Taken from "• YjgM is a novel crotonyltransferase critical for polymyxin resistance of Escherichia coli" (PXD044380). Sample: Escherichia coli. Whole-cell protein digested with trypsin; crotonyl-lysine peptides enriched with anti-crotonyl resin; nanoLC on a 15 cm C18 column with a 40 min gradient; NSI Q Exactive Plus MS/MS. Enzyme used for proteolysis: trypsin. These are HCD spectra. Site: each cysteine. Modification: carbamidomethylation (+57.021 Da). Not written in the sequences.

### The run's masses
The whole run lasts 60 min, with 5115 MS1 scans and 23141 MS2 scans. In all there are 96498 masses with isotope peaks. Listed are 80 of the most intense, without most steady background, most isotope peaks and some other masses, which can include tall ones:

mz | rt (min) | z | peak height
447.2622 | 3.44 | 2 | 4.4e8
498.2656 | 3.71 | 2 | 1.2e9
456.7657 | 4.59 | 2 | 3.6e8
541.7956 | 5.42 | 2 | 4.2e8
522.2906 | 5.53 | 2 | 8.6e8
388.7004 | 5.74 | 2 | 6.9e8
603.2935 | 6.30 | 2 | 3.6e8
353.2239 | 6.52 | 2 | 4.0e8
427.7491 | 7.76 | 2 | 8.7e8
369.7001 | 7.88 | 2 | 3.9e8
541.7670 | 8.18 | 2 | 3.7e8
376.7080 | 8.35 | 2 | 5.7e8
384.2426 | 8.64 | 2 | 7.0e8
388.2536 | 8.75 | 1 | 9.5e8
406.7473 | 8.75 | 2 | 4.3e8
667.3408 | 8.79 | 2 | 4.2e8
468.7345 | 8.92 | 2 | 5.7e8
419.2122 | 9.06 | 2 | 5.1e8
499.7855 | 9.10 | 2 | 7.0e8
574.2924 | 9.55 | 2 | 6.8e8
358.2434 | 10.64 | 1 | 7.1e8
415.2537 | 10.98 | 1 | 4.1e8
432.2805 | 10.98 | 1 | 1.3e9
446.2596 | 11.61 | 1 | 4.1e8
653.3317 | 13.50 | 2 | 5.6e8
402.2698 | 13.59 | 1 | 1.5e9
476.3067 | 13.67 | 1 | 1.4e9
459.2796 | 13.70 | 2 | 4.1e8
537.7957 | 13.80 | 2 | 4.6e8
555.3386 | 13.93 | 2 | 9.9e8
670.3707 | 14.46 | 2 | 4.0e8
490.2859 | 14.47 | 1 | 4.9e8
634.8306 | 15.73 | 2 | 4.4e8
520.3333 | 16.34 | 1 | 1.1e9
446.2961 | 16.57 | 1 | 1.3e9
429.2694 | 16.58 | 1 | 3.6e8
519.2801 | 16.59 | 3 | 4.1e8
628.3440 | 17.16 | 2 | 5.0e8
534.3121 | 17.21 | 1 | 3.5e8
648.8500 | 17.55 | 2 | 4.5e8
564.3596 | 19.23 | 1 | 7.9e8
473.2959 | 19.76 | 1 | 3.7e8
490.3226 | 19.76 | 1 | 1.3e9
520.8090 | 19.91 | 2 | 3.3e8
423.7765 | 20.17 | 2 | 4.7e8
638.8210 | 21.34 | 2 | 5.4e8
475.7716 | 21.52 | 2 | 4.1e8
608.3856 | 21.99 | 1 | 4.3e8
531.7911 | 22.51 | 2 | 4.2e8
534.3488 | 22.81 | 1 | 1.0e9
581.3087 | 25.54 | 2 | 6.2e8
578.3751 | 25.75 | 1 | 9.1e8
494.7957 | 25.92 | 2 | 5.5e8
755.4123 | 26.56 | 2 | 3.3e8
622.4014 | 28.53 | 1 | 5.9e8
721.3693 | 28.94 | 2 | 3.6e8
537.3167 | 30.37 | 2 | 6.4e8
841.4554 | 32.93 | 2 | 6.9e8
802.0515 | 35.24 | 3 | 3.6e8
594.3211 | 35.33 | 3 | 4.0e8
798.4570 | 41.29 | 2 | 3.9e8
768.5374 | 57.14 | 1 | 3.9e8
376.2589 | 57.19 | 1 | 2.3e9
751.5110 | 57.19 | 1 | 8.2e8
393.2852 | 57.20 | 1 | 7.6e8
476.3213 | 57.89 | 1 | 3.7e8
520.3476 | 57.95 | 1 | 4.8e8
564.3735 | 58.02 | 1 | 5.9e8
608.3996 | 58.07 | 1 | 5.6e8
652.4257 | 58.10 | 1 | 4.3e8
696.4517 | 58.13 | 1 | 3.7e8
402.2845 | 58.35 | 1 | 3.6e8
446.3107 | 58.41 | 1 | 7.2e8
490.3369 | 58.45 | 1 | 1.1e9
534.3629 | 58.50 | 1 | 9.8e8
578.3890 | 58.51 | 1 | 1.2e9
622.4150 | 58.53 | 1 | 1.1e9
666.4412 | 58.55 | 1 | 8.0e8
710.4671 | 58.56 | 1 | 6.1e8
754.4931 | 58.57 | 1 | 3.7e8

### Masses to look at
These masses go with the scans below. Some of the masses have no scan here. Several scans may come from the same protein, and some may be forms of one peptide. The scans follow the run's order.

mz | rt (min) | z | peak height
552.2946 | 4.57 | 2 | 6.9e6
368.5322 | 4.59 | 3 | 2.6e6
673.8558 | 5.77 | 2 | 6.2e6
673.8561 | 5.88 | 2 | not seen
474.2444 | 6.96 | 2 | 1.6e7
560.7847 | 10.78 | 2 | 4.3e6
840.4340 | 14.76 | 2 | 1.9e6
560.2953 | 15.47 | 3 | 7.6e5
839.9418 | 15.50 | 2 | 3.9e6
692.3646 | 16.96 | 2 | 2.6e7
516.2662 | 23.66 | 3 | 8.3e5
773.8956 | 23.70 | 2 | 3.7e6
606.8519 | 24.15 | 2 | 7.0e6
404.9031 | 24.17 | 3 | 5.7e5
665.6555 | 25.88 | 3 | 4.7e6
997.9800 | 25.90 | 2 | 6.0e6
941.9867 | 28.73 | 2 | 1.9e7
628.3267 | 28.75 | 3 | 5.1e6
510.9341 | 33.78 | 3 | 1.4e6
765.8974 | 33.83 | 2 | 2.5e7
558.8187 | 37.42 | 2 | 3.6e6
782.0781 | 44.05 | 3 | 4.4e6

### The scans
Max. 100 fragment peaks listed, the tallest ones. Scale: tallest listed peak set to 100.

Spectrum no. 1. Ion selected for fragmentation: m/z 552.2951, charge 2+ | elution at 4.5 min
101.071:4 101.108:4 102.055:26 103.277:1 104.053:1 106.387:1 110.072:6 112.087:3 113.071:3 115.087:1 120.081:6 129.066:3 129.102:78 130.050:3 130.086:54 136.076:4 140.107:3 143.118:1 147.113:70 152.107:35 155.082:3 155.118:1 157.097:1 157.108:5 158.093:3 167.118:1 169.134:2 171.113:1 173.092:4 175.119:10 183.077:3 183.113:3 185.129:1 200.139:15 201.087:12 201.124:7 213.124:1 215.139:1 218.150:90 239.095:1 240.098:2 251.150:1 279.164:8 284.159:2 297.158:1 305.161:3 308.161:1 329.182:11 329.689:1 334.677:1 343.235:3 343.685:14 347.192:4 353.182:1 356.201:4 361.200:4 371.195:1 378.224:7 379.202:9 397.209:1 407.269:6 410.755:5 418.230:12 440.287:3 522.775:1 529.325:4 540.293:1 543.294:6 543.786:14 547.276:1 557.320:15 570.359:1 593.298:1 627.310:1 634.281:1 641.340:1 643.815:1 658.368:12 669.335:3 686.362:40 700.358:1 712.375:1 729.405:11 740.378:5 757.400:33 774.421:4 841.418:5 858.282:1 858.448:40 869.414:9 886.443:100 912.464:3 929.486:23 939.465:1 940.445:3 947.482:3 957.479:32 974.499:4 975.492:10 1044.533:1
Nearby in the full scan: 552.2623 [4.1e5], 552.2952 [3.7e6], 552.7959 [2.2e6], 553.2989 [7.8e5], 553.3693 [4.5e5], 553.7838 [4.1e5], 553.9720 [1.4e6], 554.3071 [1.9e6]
Peptide: RGFK[Crotonyl]EAEAK
Match probability: 99%
From: Serine hydroxymethyltransferase (glyA, P0A825)
Ion assignments: {"101.108": "immonium K", "102.055": "immonium E", "112.087": "immonium R-NH3", "120.081": "immonium F", "129.102": "y1-H2O", "130.086": "y1-NH3", "147.113": "y1", "173.092": "int(EA-CO)", "183.077": "int(EA-H2O)", "200.139": "y2-H2O", "201.087": "int(EA)", "201.124": "y2-NH3", "218.150": "y2", "279.164": "b4 2+", "329.182": "y3-H2O", "334.677": "b5-H2O 2+", "343.685": "b5 2+", "347.192": "y3", "361.200": "b3", "379.202": "b6 2+", "397.209": "int(K[Crotonyl]EA)", "418.230": "y4", "529.325": "a4", "540.293": "b4-NH3", "543.294": "precursor-H2O 2+", "543.786": "precursor-NH3 2+", "547.276": "y5", "557.320": "b4", "658.368": "a5", "669.335": "b5-NH3", "686.362": "b5", "729.405": "a6", "740.378": "b6-NH3", "757.400": "b6", "858.448": "a7", "869.414": "b7-NH3", "886.443": "b7", "929.486": "a8", "939.465": "b8-H2O", "940.445": "b8-NH3", "947.482": "y8", "957.479": "b8"}

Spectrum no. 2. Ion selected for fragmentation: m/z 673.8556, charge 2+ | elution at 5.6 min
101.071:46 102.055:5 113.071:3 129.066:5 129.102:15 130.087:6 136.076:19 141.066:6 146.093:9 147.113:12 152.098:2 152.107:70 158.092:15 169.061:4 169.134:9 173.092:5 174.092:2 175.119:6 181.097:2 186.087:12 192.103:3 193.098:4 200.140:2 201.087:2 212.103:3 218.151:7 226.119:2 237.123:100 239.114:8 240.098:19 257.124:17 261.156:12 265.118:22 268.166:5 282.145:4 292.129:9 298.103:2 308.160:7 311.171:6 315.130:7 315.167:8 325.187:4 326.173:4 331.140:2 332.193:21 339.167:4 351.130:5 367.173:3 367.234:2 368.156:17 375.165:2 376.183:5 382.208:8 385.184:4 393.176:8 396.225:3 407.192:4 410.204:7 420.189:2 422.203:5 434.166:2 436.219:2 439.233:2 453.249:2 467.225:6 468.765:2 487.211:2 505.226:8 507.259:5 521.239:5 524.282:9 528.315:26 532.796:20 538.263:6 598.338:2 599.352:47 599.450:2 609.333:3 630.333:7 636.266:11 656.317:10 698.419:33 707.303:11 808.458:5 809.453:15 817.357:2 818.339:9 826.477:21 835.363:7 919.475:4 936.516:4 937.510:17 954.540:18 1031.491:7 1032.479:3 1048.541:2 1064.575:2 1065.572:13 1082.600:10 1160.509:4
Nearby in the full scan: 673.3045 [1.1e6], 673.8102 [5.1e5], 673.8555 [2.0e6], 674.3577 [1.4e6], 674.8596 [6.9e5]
Peptide: TYQQQVAK[Crotonyl]NAK
Match probability: 99%
From: Serine hydroxymethyltransferase (glyA, P0A825)
Ion assignments: {"101.071": "immonium Q", "129.102": "y1-H2O", "130.087": "y1-NH3", "136.076": "immonium Y", "147.113": "y1", "158.092": "int(NA-CO)", "186.087": "int(NA)", "200.140": "y2-H2O", "218.151": "y2", "237.123": "a2", "257.124": "int(QQ)", "265.118": "b2", "268.166": "int(AK[Crotonyl])", "292.129": "int(YQ)", "311.171": "int(K[Crotonyl]N)", "315.167": "y3-NH3", "332.193": "y3", "367.234": "int(VAK[Crotonyl])", "375.165": "b3-H2O", "382.208": "int(AK[Crotonyl]N)", "385.184": "int(QQQ)", "393.176": "b3", "420.189": "int(YQQ)", "453.249": "int(AK[Crotonyl]NA)", "521.239": "b4", "528.315": "y4", "599.352": "y5", "698.419": "y6", "809.453": "y7-NH3", "826.477": "y7", "937.510": "y8-NH3", "954.540": "y8", "1065.572": "y9-NH3", "1082.600": "y9"}

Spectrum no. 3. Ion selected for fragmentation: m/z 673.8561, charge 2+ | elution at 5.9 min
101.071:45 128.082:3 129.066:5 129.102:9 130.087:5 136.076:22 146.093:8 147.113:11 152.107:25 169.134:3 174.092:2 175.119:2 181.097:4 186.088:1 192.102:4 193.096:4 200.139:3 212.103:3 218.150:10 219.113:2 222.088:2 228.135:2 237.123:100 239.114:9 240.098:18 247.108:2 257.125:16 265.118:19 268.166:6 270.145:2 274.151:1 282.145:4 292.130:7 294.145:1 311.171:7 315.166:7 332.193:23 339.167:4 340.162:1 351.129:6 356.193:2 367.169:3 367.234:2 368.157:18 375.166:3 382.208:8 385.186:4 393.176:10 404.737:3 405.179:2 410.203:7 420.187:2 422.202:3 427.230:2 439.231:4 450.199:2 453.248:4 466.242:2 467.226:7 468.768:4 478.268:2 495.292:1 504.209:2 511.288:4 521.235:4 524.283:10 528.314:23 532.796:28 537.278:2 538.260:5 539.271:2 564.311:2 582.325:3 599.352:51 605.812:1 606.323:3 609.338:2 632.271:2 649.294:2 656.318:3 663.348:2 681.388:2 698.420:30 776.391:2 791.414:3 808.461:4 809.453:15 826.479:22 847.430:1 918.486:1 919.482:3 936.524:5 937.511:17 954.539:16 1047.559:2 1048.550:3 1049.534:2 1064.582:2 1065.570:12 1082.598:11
Same precursor as scan 2 and at about the same time. The peaks in common include that scan's y2, y3, y4, y5, y6, y7, y8 and y9.
Peptide: TYQQQVAK[Crotonyl]NAK
Match probability: 99%
From: Serine hydroxymethyltransferase (glyA, P0A825)
Ion assignments: {"101.071": "immonium Q", "129.102": "y1-H2O", "130.087": "y1-NH3", "136.076": "immonium Y", "147.113": "y1", "186.088": "int(NA)", "200.139": "y2-H2O", "218.150": "y2", "228.135": "int(QV)", "237.123": "a2", "247.108": "b2-H2O", "257.125": "int(QQ)", "265.118": "b2", "268.166": "int(AK[Crotonyl])", "292.130": "int(YQ)", "311.171": "int(K[Crotonyl]N)", "315.166": "y3-NH3", "332.193": "y3", "356.193": "int(QQV)", "367.234": "int(VAK[Crotonyl])", "375.166": "b3-H2O", "382.208": "int(AK[Crotonyl]N)", "385.186": "int(QQQ)", "393.176": "b3", "420.187": "int(YQQ)", "427.230": "int(QQVA)", "453.248": "int(AK[Crotonyl]NA)", "495.292": "int(QVAK[Crotonyl])", "504.209": "b4-NH3", "511.288": "y4-NH3", "521.235": "b4", "528.314": "y4", "582.325": "y5-NH3", "599.352": "y5", "632.271": "b5-NH3", "649.294": "b5", "681.388": "y6-NH3", "698.420": "y6", "809.453": "y7-NH3", "826.479": "y7", "937.511": "y8-NH3", "954.539": "y8", "1065.570": "y9-NH3", "1082.598": "y9"}

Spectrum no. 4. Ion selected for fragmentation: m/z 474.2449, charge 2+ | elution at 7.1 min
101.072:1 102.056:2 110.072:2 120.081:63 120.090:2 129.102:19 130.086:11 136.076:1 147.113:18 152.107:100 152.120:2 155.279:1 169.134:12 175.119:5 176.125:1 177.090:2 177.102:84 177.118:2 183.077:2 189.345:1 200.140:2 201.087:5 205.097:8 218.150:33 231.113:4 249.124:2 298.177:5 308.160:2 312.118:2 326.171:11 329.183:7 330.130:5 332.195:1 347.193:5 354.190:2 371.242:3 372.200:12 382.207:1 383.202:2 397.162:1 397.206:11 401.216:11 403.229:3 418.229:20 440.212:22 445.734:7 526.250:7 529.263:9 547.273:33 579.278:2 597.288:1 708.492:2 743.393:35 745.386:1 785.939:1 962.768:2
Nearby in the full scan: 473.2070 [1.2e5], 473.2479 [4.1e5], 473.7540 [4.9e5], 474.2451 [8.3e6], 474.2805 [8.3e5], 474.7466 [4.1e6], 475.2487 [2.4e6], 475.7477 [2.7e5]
Relative to scan 1, the neutral mass is about 156.10 Da lighter. Shared peaks include that scan's y1, y2, y3, y4 and y5. Moved by the same mass: scan 1's b3 to 205.097 (b2 here), b4 to 401.216 (b3 here).
Peptide: GFK[Crotonyl]EAEAK
Match probability: 99%
From: Serine hydroxymethyltransferase (glyA, P0A825)
Ion assignments: {"102.056": "immonium E", "120.081": "immonium F", "129.102": "y1-H2O", "130.086": "y1-NH3", "147.113": "y1", "177.102": "a2", "183.077": "int(EA-H2O)", "200.140": "y2-H2O", "201.087": "int(EA)", "205.097": "b2", "218.150": "y2", "298.177": "int(K[Crotonyl]E-CO)", "308.160": "int(K[Crotonyl]E-H2O)", "312.118": "int(EAE-H2O)", "326.171": "int(K[Crotonyl]E)", "329.183": "y3-H2O", "330.130": "int(EAE)", "347.193": "y3", "372.200": "y6 2+", "397.206": "int(K[Crotonyl]EA)", "401.216": "b3", "418.229": "y4", "445.734": "y7 2+", "526.250": "int(K[Crotonyl]EAE)", "529.263": "y5-H2O", "547.273": "y5", "743.393": "y6"}

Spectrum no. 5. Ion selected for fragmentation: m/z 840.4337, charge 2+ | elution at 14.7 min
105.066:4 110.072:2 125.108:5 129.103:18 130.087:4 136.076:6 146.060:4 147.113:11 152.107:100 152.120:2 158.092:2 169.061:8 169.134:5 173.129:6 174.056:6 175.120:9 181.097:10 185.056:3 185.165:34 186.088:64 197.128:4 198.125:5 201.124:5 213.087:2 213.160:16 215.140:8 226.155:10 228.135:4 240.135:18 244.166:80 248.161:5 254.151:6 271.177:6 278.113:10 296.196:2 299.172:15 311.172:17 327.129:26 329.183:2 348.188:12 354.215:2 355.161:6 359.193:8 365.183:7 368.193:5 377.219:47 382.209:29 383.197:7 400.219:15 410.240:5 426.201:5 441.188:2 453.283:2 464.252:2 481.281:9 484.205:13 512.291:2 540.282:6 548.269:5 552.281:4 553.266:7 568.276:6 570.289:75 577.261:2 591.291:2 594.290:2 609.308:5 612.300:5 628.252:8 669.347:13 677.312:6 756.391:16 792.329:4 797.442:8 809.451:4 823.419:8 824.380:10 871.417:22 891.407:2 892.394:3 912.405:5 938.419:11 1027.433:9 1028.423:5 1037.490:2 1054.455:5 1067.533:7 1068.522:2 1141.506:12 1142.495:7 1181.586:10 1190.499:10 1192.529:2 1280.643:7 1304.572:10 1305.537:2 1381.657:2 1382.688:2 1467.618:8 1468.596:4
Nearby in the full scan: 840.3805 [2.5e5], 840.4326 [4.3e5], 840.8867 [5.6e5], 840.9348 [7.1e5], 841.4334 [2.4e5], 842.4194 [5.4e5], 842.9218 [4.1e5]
Peptide: ANITVNK[Crotonyl]N[Deamidated]SVPNDPK
Match probability: 90%
From: Serine hydroxymethyltransferase (glyA, P0A825)
Ion assignments: {"129.103": "y1-H2O", "130.087": "y1-NH3", "147.113": "y1", "158.092": "a2", "169.061": "b2-NH3", "186.088": "b2", "226.155": "y2-H2O", "244.166": "y2", "271.177": "a3", "299.172": "b3", "311.172": "int(VPN)", "327.129": "int(PND)", "329.183": "int(NIT)", "359.193": "y3", "382.209": "b4-H2O", "383.197": "b4-NH3", "400.219": "b4", "410.240": "int(VNK[Crotonyl])", "426.201": "int(NK[Crotonyl]N[Deamidated])", "481.281": "b5-H2O", "552.281": "y5-H2O", "553.266": "y5-NH3", "570.289": "y5", "591.291": "y10 2+", "756.391": "y7", "809.451": "b7", "871.417": "y8", "1067.533": "y9", "1181.586": "y10", "1280.643": "y11"}

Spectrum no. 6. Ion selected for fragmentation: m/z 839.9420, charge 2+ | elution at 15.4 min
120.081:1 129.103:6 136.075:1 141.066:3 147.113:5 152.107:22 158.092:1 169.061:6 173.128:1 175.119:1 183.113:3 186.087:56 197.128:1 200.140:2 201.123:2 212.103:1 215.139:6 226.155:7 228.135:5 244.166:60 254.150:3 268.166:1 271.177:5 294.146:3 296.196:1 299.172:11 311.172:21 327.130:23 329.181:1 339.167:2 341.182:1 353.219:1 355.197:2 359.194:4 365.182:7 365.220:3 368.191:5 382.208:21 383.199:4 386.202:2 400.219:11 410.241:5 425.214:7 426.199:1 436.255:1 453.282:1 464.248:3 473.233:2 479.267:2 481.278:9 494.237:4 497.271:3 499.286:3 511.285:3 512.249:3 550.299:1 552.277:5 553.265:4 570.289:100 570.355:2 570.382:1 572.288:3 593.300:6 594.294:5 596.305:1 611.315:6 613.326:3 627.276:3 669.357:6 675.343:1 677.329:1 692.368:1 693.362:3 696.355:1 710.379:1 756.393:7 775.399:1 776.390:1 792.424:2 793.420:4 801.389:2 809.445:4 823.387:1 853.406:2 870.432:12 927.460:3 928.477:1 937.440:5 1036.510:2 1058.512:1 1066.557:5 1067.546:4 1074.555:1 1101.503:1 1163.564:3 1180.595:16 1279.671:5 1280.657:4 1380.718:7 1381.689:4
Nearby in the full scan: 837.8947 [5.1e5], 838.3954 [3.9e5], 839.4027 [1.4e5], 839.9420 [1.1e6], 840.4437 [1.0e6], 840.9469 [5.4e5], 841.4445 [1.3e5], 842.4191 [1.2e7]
Against scan 5, the neutral mass is about 0.98 Da lighter. The peaks in common include that scan's b3, b4, b7, y1, y2, y3, y5 and y7. Moved by the same mass: that scan's y8 to 870.432, y9 to 1066.557, y10 to 1180.595, y11 to 1279.671.
Peptide: ANITVNK[Crotonyl]NSVPNDPK
Match probability: 99%
From: Serine hydroxymethyltransferase (glyA, P0A825)
Ion assignments: {"129.103": "y1-H2O", "147.113": "y1", "158.092": "a2", "169.061": "b2-NH3", "173.128": "int(TV-CO)", "183.113": "int(TV-H2O)", "186.087": "b2", "197.128": "int(VP)", "200.140": "int(NI-CO)", "201.123": "int(TV)", "212.103": "int(PN)", "215.139": "int(IT)", "226.155": "y2-H2O", "228.135": "int(NI)", "244.166": "y2", "271.177": "a3", "299.172": "b3", "311.172": "int(NK[Crotonyl])", "327.130": "int(PND)", "329.181": "int(NIT)", "341.182": "y3-H2O", "359.194": "y3", "382.208": "b4-H2O", "400.219": "b4", "410.241": "int(VNK[Crotonyl])", "425.214": "int(NK[Crotonyl]N)", "426.199": "int(VPND)", "473.233": "y4", "481.278": "b5-H2O", "497.271": "int(K[Crotonyl]NSV)", "499.286": "b5", "511.285": "int(TVNK[Crotonyl])", "512.249": "int(NK[Crotonyl]NS)", "552.277": "y5-H2O", "553.265": "y5-NH3", "570.289": "y5", "596.305": "b6-NH3", "613.326": "b6", "669.357": "y6", "756.393": "y7", "792.424": "b7-NH3", "809.445": "b7", "853.406": "y8-NH3", "870.432": "y8", "1066.557": "y9", "1163.564": "y10-NH3", "1180.595": "y10", "1279.671": "y11", "1380.718": "y12"}

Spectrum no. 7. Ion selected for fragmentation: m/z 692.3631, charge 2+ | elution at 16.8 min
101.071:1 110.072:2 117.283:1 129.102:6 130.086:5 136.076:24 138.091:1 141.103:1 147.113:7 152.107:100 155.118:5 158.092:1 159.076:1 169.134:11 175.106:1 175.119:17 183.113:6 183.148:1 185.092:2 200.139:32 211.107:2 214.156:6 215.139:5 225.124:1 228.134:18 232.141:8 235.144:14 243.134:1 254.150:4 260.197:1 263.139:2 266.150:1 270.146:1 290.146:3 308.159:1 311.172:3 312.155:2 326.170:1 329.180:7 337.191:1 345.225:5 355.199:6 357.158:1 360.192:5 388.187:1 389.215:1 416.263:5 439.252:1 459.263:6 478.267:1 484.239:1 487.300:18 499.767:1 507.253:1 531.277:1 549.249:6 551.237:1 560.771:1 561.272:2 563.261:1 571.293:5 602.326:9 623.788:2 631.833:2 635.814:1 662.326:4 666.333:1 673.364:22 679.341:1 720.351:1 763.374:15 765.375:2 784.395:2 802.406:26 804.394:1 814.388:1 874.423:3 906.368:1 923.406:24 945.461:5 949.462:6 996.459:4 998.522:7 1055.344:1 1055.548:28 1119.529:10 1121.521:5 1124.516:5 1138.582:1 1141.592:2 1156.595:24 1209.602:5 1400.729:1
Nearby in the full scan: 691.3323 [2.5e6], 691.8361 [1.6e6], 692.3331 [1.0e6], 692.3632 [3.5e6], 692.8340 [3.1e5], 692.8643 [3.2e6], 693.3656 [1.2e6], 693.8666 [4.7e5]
Peptide: NLTGK[Crotonyl]EADAALGR
Match probability: 99%
From: Serine hydroxymethyltransferase (glyA, P0A825)
Ion assignments: {"158.092": "y1-NH3", "159.076": "int(TG)", "175.119": "y1", "200.139": "a2", "211.107": "b2-NH3", "215.139": "int(LT)", "228.134": "b2", "232.141": "y2", "254.150": "int(GK[Crotonyl])", "308.159": "int(K[Crotonyl]E-H2O)", "311.172": "b3-H2O", "312.155": "b3-NH3", "326.170": "int(K[Crotonyl]E)", "329.180": "b3", "345.225": "y3", "355.199": "int(TGK[Crotonyl])", "416.263": "y4", "484.239": "int(TGK[Crotonyl]E)", "487.300": "y5", "499.767": "y9 2+", "602.326": "y6", "673.364": "y7", "765.375": "b7-NH3", "784.395": "y8-H2O", "802.406": "y8", "998.522": "y9", "1055.548": "y10", "1138.582": "y11-H2O", "1156.595": "y11", "1209.602": "b12"}

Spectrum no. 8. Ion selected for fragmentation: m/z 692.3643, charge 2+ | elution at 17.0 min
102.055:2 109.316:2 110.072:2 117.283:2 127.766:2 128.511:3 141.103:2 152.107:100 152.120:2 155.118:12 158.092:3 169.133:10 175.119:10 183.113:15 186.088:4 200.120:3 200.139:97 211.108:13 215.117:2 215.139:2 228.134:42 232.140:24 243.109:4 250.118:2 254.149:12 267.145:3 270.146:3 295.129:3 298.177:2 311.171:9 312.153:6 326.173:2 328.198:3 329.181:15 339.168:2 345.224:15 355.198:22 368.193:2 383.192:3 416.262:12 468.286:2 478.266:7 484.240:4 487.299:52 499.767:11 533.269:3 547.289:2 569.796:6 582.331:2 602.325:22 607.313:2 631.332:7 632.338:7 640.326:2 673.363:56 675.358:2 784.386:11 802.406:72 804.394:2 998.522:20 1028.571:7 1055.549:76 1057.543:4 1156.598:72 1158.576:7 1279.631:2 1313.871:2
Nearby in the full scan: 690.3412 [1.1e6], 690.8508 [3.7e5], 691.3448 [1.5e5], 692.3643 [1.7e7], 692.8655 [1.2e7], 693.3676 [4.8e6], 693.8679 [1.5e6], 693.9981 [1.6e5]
Same precursor as scan 7 and at about the same time. The peaks in common include that scan's y5, y6, y7, y8, y9, y9 2+, y10 and y11.
Peptide: NLTGK[Crotonyl]EADAALGR
Match probability: 99%
From: Serine hydroxymethyltransferase (glyA, P0A825)
Ion assignments: {"102.055": "immonium E", "158.092": "y1-NH3", "175.119": "y1", "200.139": "a2", "211.108": "b2-NH3", "215.117": "y2-NH3", "215.139": "int(LT)", "228.134": "b2", "232.140": "y2", "254.149": "int(GK[Crotonyl])", "298.177": "int(K[Crotonyl]E-CO)", "311.171": "b3-H2O", "312.153": "b3-NH3", "326.173": "int(K[Crotonyl]E)", "328.198": "y3-NH3", "329.181": "b3", "345.224": "y3", "355.198": "int(TGK[Crotonyl])", "368.193": "b4-H2O", "383.192": "b7-NH3 2+", "416.262": "y4", "484.240": "int(TGK[Crotonyl]E)", "487.299": "y5", "499.767": "y9 2+", "569.796": "y11-H2O 2+", "602.325": "y6", "673.363": "y7", "802.406": "y8", "998.522": "y9", "1055.549": "y10", "1156.598": "y11"}

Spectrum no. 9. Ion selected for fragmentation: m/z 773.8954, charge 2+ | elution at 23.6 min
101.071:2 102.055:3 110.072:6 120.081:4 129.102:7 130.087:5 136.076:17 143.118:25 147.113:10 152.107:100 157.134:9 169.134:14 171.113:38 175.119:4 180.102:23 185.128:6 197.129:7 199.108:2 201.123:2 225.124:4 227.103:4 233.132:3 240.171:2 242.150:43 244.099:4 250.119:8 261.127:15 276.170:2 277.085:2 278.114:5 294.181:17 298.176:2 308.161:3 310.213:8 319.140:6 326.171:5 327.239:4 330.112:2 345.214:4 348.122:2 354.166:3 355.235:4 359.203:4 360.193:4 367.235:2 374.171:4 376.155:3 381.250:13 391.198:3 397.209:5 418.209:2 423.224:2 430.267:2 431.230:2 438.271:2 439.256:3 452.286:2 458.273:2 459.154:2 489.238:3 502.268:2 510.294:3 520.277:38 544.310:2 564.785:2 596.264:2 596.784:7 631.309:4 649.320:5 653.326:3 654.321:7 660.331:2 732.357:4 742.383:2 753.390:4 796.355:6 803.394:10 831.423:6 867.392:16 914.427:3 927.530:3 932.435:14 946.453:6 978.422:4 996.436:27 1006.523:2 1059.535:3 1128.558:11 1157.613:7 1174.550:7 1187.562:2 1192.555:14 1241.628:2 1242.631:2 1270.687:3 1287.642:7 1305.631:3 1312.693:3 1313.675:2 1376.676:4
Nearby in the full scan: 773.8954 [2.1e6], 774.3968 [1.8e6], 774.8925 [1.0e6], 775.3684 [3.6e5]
Peptide: AVALK[Crotonyl]EAM[Oxidation]EPEFK
Match probability: 99%
From: Serine hydroxymethyltransferase (glyA, P0A825)
Ion assignments: {"102.055": "immonium E", "120.081": "immonium F", "129.102": "y1-H2O", "130.087": "y1-NH3", "143.118": "a2", "147.113": "y1", "171.113": "b2", "242.150": "b3", "276.170": "y2-H2O", "294.181": "y2", "327.239": "a4", "330.112": "int(EAM[Oxidation]-H2O)", "348.122": "int(EAM[Oxidation])", "355.235": "b4", "374.171": "int(PEF)", "381.250": "int(ALK[Crotonyl])", "397.209": "int(K[Crotonyl]EA)", "423.224": "y3", "439.256": "int(LK[Crotonyl]E)", "502.268": "y4-H2O", "510.294": "int(ALK[Crotonyl]E)", "520.277": "y4", "564.785": "y9-CH4SO 2+", "596.784": "y9 2+", "631.309": "y5-H2O", "649.320": "y5", "653.326": "y10 2+", "732.357": "y6-CH4SO", "796.355": "y6", "803.394": "y7-CH4SO", "867.392": "y7", "932.435": "y8-CH4SO", "978.422": "y8-H2O", "996.436": "y8", "1128.558": "y9-CH4SO", "1174.550": "y9-H2O", "1192.555": "y9", "1305.631": "y10", "1376.676": "y11"}

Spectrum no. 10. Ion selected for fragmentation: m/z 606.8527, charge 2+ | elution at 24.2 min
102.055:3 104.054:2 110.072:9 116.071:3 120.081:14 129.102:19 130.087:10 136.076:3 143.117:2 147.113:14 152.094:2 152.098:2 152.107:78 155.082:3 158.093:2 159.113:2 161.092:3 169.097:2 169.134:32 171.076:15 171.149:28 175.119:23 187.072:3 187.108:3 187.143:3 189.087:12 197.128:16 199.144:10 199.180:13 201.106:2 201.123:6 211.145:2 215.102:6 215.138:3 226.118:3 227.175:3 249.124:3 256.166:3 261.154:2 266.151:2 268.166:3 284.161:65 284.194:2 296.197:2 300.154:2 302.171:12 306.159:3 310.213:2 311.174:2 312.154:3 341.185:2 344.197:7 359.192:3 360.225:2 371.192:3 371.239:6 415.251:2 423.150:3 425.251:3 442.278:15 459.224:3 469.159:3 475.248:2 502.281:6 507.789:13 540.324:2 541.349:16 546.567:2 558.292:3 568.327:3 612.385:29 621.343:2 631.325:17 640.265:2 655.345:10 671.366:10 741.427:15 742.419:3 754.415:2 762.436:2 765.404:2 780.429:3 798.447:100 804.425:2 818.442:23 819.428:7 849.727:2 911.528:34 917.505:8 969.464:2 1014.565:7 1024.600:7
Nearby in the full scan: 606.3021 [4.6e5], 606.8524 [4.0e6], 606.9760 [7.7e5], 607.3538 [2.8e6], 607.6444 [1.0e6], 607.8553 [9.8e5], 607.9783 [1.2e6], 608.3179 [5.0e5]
Peptide: STLLGEAVAK[Crotonyl]R
Match probability: 99%
From: Mannose-6-phosphate isomerase (manA, P00946)
Ion assignments: {"102.055": "immonium E", "158.093": "y1-NH3", "161.092": "a2", "171.076": "b2-H2O", "175.119": "y1", "187.072": "int(GE)", "187.143": "int(TL-CO)", "189.087": "b2", "197.128": "int(TL-H2O)", "199.180": "int(LL-CO)", "215.138": "int(TL)", "227.175": "int(LL)", "268.166": "int(AK[Crotonyl])", "284.161": "b3-H2O", "300.154": "int(LGE)", "302.171": "b3", "371.192": "int(LGEA)", "371.239": "y2", "415.251": "b4", "425.251": "y3-NH3", "442.278": "y3", "541.349": "y4", "612.385": "y5", "741.427": "y6", "780.429": "y7-H2O", "798.447": "y7", "911.528": "y8"}

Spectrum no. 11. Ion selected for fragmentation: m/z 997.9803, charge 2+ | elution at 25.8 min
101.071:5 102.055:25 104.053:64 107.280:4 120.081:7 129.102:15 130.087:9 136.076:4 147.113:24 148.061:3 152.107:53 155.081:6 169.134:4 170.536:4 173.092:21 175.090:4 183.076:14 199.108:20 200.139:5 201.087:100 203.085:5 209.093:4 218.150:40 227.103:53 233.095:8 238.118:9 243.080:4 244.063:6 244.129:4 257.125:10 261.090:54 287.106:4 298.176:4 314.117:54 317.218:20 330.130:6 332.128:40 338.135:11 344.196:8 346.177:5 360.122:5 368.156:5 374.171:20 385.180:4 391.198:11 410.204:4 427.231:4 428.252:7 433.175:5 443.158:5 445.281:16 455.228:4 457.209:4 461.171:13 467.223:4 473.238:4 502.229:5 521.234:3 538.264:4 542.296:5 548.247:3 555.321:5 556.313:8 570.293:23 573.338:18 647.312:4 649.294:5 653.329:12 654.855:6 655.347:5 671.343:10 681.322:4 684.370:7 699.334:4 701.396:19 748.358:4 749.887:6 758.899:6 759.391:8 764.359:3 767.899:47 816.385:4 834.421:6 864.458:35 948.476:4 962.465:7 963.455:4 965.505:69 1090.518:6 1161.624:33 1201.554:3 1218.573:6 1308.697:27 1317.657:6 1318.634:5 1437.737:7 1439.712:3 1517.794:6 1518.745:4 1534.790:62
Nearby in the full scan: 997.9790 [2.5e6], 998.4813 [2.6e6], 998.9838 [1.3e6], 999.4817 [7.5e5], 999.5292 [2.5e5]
Peptide: EAMEPEFK[Crotonyl]TYQQQVAK
Match probability: 99%
From: Serine hydroxymethyltransferase (glyA, P0A825)
Ion assignments: {"101.071": "immonium Q", "102.055": "a1", "104.053": "immonium M", "120.081": "immonium F", "129.102": "y1-H2O", "130.087": "y1-NH3", "136.076": "immonium Y", "147.113": "y1", "173.092": "a2", "175.090": "int(AM-CO)", "183.076": "b2-H2O", "199.108": "int(EP-CO)", "200.139": "y2-H2O", "201.087": "b2", "203.085": "int(AM)", "209.093": "int(EP-H2O)", "218.150": "y2", "227.103": "int(EP)", "233.095": "int(ME-CO)", "243.080": "int(ME-H2O)", "257.125": "int(QQ)", "261.090": "int(ME)", "298.176": "int(K[Crotonyl]T)", "314.117": "b3-H2O", "317.218": "y3", "332.128": "b3", "344.196": "int(FK[Crotonyl])", "374.171": "int(PEF)", "385.180": "int(QQQ)", "427.231": "int(QQVA)", "428.252": "y4-NH3", "433.175": "a4", "443.158": "b4-H2O", "445.281": "y4", "455.228": "int(EFK[Crotonyl]-H2O)", "461.171": "b4", "473.238": "int(EFK[Crotonyl])", "521.234": "int(TYQQ)", "548.247": "int(YQQQ)", "556.313": "y5-NH3", "570.293": "int(PEFK[Crotonyl])", "573.338": "y5", "654.855": "y10 2+", "671.343": "int(PEFK[Crotonyl]T)", "684.370": "y6-NH3", "701.396": "y6", "758.899": "y12-H2O 2+", "759.391": "y12-NH3 2+", "767.899": "y12 2+", "864.458": "y7", "948.476": "y8-NH3", "965.505": "y8", "1161.624": "y9", "1308.697": "y10", "1437.737": "y11", "1534.790": "y12"}

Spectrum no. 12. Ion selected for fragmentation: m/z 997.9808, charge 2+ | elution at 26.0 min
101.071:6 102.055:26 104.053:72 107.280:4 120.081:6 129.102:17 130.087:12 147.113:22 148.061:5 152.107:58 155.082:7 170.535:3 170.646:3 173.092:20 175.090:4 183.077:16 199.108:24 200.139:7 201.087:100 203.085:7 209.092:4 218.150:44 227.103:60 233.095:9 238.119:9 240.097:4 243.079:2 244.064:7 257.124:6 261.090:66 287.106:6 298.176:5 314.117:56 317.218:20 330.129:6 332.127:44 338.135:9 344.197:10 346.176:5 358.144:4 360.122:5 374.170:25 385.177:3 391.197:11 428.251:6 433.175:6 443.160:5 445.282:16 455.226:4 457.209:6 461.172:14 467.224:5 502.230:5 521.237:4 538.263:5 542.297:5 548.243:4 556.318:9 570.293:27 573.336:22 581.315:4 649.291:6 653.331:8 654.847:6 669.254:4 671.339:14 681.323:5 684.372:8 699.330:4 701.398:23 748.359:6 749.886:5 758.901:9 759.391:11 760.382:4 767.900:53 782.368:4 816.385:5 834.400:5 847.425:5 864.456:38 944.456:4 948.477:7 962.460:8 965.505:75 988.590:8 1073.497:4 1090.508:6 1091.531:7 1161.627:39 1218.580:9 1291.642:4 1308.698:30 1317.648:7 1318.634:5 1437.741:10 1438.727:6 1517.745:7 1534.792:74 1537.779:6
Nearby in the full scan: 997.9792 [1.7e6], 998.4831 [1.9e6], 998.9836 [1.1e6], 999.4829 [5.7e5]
Same precursor as scan 11 and at about the same time. The peaks in common include that scan's y7, y8, y9, y10, y10 2+, y11, y12 and y12 2+.
Peptide: EAMEPEFK[Crotonyl]TYQQQVAK
Match probability: 99%
From: Serine hydroxymethyltransferase (glyA, P0A825)
Ion assignments: {"101.071": "immonium Q", "102.055": "a1", "104.053": "immonium M", "120.081": "immonium F", "129.102": "y1-H2O", "130.087": "y1-NH3", "147.113": "y1", "173.092": "a2", "175.090": "int(AM-CO)", "183.077": "b2-H2O", "199.108": "int(EP-CO)", "200.139": "y2-H2O", "201.087": "b2", "203.085": "int(AM)", "209.092": "int(EP-H2O)", "218.150": "y2", "227.103": "int(EP)", "233.095": "int(ME-CO)", "243.079": "int(ME-H2O)", "257.124": "int(QQ)", "261.090": "int(ME)", "298.176": "int(K[Crotonyl]T)", "314.117": "b3-H2O", "317.218": "y3", "332.127": "b3", "344.197": "int(FK[Crotonyl])", "358.144": "int(MEP)", "374.170": "int(PEF)", "428.251": "y4-NH3", "433.175": "a4", "443.160": "b4-H2O", "461.172": "b4", "521.237": "int(TYQQ)", "548.243": "int(YQQQ)", "570.293": "int(PEFK[Crotonyl])", "573.336": "y5", "581.315": "y9 2+", "654.847": "y10 2+", "669.254": "b6-H2O", "671.339": "int(PEFK[Crotonyl]T)", "684.372": "y6-NH3", "701.398": "y6", "758.901": "y12-H2O 2+", "759.391": "y12-NH3 2+", "767.900": "y12 2+", "834.400": "int(PEFK[Crotonyl]TY)", "847.425": "y7-NH3", "864.456": "y7", "948.477": "y8-NH3", "965.505": "y8", "1161.627": "y9", "1308.698": "y10", "1437.741": "y11", "1534.792": "y12"}

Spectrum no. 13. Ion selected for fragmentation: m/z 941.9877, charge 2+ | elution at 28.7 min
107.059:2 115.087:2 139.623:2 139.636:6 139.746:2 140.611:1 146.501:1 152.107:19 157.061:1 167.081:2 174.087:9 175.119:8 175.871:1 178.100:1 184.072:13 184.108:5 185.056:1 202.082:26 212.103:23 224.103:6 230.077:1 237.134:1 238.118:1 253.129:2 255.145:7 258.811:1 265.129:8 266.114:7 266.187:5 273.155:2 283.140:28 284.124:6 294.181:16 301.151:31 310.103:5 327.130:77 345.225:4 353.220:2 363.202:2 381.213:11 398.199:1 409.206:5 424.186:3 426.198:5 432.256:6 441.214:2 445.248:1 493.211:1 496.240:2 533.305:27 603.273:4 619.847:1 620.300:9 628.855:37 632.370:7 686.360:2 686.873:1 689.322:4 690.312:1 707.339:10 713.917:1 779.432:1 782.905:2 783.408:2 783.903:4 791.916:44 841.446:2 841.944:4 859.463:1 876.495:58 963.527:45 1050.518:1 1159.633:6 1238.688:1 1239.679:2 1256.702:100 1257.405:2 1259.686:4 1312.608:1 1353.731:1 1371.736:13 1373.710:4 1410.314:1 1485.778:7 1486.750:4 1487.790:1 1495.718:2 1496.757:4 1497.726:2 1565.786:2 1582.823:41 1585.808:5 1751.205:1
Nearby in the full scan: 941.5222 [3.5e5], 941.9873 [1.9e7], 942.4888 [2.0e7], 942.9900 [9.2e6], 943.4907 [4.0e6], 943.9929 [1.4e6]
Peptide: NSVPNDPK[Crotonyl]SPFVTSGIR
Match probability: 99%
From: Serine hydroxymethyltransferase (glyA, P0A825)
Ion assignments: {"174.087": "a2", "175.119": "y1", "184.072": "b2-H2O", "184.108": "int(PN-CO)", "185.056": "b2-NH3", "202.082": "b2", "212.103": "int(PN)", "230.077": "int(ND)", "266.187": "int(PK[Crotonyl]-CO)", "273.155": "a3", "283.140": "b3-H2O", "284.124": "b3-NH3", "294.181": "int(PK[Crotonyl])", "301.151": "b3", "327.130": "int(PND)", "345.225": "y3", "363.202": "int(PK[Crotonyl]S-H2O)", "381.213": "int(PK[Crotonyl]S)", "398.199": "b4", "409.206": "int(DPK[Crotonyl])", "426.198": "int(VPND)", "432.256": "y4", "445.248": "int(PFVT)", "496.240": "int(DPK[Crotonyl]S)", "533.305": "y5", "619.847": "y11-H2O 2+", "620.300": "int(PNDPK[Crotonyl])", "628.855": "y11 2+", "632.370": "y6", "707.339": "int(PNDPK[Crotonyl]S)", "782.905": "y14-H2O 2+", "783.408": "y14-NH3 2+", "783.903": "y14-NH3 2+ 13C", "791.916": "y14 2+", "841.446": "y15 2+", "859.463": "y8-NH3", "876.495": "y8", "963.527": "y9", "1238.688": "y11-H2O", "1239.679": "y11-NH3", "1256.702": "y11", "1371.736": "y12", "1485.778": "y13", "1565.786": "y14-NH3", "1582.823": "y14"}

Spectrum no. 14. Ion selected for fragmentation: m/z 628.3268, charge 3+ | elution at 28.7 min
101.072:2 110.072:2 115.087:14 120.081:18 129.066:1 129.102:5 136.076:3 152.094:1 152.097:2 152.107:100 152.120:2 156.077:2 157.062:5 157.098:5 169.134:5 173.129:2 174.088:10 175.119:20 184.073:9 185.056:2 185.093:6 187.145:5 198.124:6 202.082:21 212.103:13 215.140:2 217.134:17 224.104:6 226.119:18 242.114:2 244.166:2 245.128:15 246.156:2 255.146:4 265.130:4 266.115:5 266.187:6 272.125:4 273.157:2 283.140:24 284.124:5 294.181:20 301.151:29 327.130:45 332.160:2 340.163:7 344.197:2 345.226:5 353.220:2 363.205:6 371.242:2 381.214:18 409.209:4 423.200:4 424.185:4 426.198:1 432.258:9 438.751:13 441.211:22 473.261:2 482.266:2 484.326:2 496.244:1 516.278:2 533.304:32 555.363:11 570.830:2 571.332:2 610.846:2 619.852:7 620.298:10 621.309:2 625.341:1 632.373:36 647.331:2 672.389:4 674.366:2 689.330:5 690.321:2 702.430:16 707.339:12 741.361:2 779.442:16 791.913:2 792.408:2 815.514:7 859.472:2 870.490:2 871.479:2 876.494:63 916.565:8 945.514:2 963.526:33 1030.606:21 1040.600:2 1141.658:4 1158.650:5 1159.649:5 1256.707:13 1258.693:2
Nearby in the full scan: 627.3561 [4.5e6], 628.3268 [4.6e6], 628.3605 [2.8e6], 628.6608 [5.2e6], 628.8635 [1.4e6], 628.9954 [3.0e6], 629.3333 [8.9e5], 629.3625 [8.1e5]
The same neutral mass as scan 13, at another charge and at about the same time. Recurring here: scan 13's y3, y4, y5, y6, y8, y9, y11 and y14 2+.
Peptide: NSVPNDPK[Crotonyl]SPFVTSGIR
Match probability: 99%
From: Serine hydroxymethyltransferase (glyA, P0A825)
Ion assignments: {"120.081": "immonium F", "157.098": "int(SP-CO)", "174.088": "a2", "175.119": "y1", "184.073": "b2-H2O", "185.056": "b2-NH3", "185.093": "int(SP)", "202.082": "b2", "212.103": "int(PN)", "217.134": "int(PF-CO)", "245.128": "int(PF)", "266.187": "int(PK[Crotonyl]-CO)", "273.157": "a3", "283.140": "b3-H2O", "284.124": "b3-NH3", "294.181": "int(PK[Crotonyl])", "301.151": "b3", "327.130": "int(PND)", "332.160": "int(SPF)", "344.197": "int(PFV)", "345.226": "y3", "363.205": "int(PK[Crotonyl]S-H2O)", "381.214": "int(PK[Crotonyl]S)", "409.209": "int(DPK[Crotonyl])", "424.185": "int(PNDP)", "426.198": "int(VPND)", "432.258": "y4", "438.751": "y8 2+", "473.261": "y9-H2O 2+", "482.266": "y9 2+", "496.244": "int(DPK[Crotonyl]S)", "516.278": "y5-NH3", "533.304": "y5", "619.852": "y11-H2O 2+", "632.373": "y6", "707.339": "int(PNDPK[Crotonyl]S)", "779.442": "y7", "791.913": "y14 2+", "792.408": "y14 2+ 13C", "859.472": "y8-NH3", "876.494": "y8", "945.514": "y9-H2O", "963.526": "y9", "1159.649": "y10", "1256.707": "y11"}

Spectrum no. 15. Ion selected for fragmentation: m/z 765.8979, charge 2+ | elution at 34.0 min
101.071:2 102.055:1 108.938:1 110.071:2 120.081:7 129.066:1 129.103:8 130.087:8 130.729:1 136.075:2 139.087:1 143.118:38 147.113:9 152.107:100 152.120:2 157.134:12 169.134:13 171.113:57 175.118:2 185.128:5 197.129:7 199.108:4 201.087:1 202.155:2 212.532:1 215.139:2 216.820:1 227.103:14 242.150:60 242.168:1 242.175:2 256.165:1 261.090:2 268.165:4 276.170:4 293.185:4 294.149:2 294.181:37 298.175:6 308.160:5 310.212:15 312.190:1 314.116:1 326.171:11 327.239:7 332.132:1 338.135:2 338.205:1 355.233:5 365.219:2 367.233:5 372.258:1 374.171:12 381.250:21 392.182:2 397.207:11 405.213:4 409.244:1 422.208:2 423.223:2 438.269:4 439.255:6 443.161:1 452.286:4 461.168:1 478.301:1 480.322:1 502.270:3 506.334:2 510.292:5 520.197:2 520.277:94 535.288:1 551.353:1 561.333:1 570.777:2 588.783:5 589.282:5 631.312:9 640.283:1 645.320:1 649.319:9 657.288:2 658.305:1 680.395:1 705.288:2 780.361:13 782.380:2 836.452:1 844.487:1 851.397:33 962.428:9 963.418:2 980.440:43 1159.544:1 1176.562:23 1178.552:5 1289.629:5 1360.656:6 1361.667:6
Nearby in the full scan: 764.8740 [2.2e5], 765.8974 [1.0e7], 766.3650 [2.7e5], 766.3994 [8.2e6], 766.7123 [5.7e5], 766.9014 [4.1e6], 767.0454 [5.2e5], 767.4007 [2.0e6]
Relative to scan 9, the neutral mass is about 15.99 Da lighter. Shared peaks include that scan's b2, b3, b4, y1, y2, y3, y4 and y5. Shifted by that mass, divided by the ion's charge: scan 9's y6 to 780.361, y7 to 851.397, y8 to 980.440, y9 to 1176.562, y9 2+ to 588.783.
Peptide: AVALK[Crotonyl]EAMEPEFK
Match probability: 99%
From: Serine hydroxymethyltransferase (glyA, P0A825)
Ion assignments: {"102.055": "immonium E", "120.081": "immonium F", "129.103": "y1-H2O", "130.087": "y1-NH3", "143.118": "a2", "147.113": "y1", "157.134": "int(AL-CO)", "171.113": "b2", "185.128": "int(AL)", "199.108": "int(EP-CO)", "201.087": "int(EA)", "227.103": "int(EP)", "242.150": "b3", "261.090": "int(ME)", "276.170": "y2-H2O", "294.181": "y2", "298.175": "int(K[Crotonyl]E-CO)", "308.160": "int(K[Crotonyl]E-H2O)", "310.212": "int(LK[Crotonyl])", "326.171": "int(K[Crotonyl]E)", "327.239": "a4", "355.233": "b4", "374.171": "int(PEF)", "381.250": "int(ALK[Crotonyl])", "397.207": "int(K[Crotonyl]EA)", "405.213": "y3-H2O", "423.223": "y3", "439.255": "int(LK[Crotonyl]E)", "461.168": "int(EAME)", "502.270": "y4-H2O", "510.292": "int(ALK[Crotonyl]E)", "520.277": "y4", "551.353": "b5", "588.783": "y9 2+", "589.282": "y9 2+ 13C", "631.312": "y5-H2O", "645.320": "y10 2+", "649.319": "y5", "680.395": "b6", "780.361": "y6", "851.397": "y7", "962.428": "y8-H2O", "963.418": "y8-NH3", "980.440": "y8", "1159.544": "y9-NH3", "1176.562": "y9"}

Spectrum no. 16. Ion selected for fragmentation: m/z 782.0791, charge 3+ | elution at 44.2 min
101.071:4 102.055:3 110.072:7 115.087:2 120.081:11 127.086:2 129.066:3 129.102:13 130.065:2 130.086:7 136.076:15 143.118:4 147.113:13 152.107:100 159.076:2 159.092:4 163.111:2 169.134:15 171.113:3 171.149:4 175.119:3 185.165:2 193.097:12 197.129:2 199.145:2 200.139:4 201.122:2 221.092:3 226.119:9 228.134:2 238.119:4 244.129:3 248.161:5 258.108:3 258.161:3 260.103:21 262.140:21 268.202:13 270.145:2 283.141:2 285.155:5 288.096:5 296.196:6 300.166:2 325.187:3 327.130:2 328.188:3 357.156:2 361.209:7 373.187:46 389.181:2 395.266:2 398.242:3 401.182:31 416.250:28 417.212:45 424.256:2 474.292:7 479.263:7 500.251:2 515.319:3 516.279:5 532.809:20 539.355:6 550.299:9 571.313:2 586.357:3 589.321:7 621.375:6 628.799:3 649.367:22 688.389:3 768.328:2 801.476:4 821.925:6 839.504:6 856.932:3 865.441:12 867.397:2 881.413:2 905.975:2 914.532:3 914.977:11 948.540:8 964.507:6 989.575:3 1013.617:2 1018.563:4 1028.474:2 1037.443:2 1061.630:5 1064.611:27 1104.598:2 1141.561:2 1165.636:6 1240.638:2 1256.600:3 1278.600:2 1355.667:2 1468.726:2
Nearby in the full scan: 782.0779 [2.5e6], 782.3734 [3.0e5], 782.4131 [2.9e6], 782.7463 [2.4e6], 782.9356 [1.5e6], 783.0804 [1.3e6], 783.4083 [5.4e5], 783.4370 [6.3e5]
Peptide: GYK[Crotonyl]VVSGGTDNHLFLVDLVDK
Match probability: 99%
From: Serine hydroxymethyltransferase (glyA, P0A825)
Ion assignments: {"110.072": "immonium H", "120.081": "immonium F", "129.102": "y1-H2O", "130.086": "y1-NH3", "136.076": "immonium Y", "147.113": "y1", "193.097": "a2", "221.092": "b2", "244.129": "y2-H2O", "262.140": "y2", "328.188": "int(LVD)", "361.209": "y3", "395.266": "int(K[Crotonyl]VV)", "417.212": "b3", "474.292": "y4", "516.279": "b4", "571.313": "y5-H2O", "589.321": "y5", "688.389": "y6", "801.476": "y7", "821.925": "y15 2+", "856.932": "y16-NH3 2+", "865.441": "y16 2+", "905.975": "y17-H2O 2+", "914.977": "y17 2+", "948.540": "y8", "964.507": "y18 2+", "1061.630": "y9"}

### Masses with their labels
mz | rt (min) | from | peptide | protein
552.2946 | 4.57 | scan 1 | RGFK[Crotonyl]EAEAK | glyA
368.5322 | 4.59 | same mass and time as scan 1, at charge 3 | RGFK[Crotonyl]EAEAK | glyA
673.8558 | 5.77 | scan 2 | TYQQQVAK[Crotonyl]NAK | glyA
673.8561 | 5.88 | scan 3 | TYQQQVAK[Crotonyl]NAK | glyA
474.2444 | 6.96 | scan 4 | GFK[Crotonyl]EAEAK | glyA
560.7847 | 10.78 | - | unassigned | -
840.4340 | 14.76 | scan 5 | ANITVNK[Crotonyl]N[Deamidated]SVPNDPK | glyA
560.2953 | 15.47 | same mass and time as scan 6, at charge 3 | ANITVNK[Crotonyl]NSVPNDPK | glyA
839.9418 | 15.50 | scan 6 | ANITVNK[Crotonyl]NSVPNDPK | glyA
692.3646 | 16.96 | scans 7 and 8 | NLTGK[Crotonyl]EADAALGR | glyA
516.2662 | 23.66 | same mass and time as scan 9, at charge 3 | AVALK[Crotonyl]EAM[Oxidation]EPEFK | glyA
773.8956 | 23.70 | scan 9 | AVALK[Crotonyl]EAM[Oxidation]EPEFK | glyA
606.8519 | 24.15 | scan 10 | STLLGEAVAK[Crotonyl]R | manA
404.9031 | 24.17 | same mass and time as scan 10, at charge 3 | STLLGEAVAK[Crotonyl]R | manA
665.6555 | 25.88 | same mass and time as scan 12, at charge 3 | EAMEPEFK[Crotonyl]TYQQQVAK | glyA
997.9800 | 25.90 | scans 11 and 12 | EAMEPEFK[Crotonyl]TYQQQVAK | glyA
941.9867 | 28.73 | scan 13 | NSVPNDPK[Crotonyl]SPFVTSGIR | glyA
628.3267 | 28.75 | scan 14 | NSVPNDPK[Crotonyl]SPFVTSGIR | glyA
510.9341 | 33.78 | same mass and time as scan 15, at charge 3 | AVALK[Crotonyl]EAMEPEFK | glyA
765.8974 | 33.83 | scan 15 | AVALK[Crotonyl]EAMEPEFK | glyA
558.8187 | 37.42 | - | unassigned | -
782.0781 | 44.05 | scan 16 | GYK[Crotonyl]VVSGGTDNHLFLVDLVDK | glyA

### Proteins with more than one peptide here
- Scans 1, 2, 3, 4, 5, 6, 7, 8, 9, 11, 12, 13, 14, 15 and 16: 9 peptides of Serine hydroxymethyltransferase (glyA, P0A825). These scans cover residues 273-296, 306-363 and 372-380 of its 417 residues.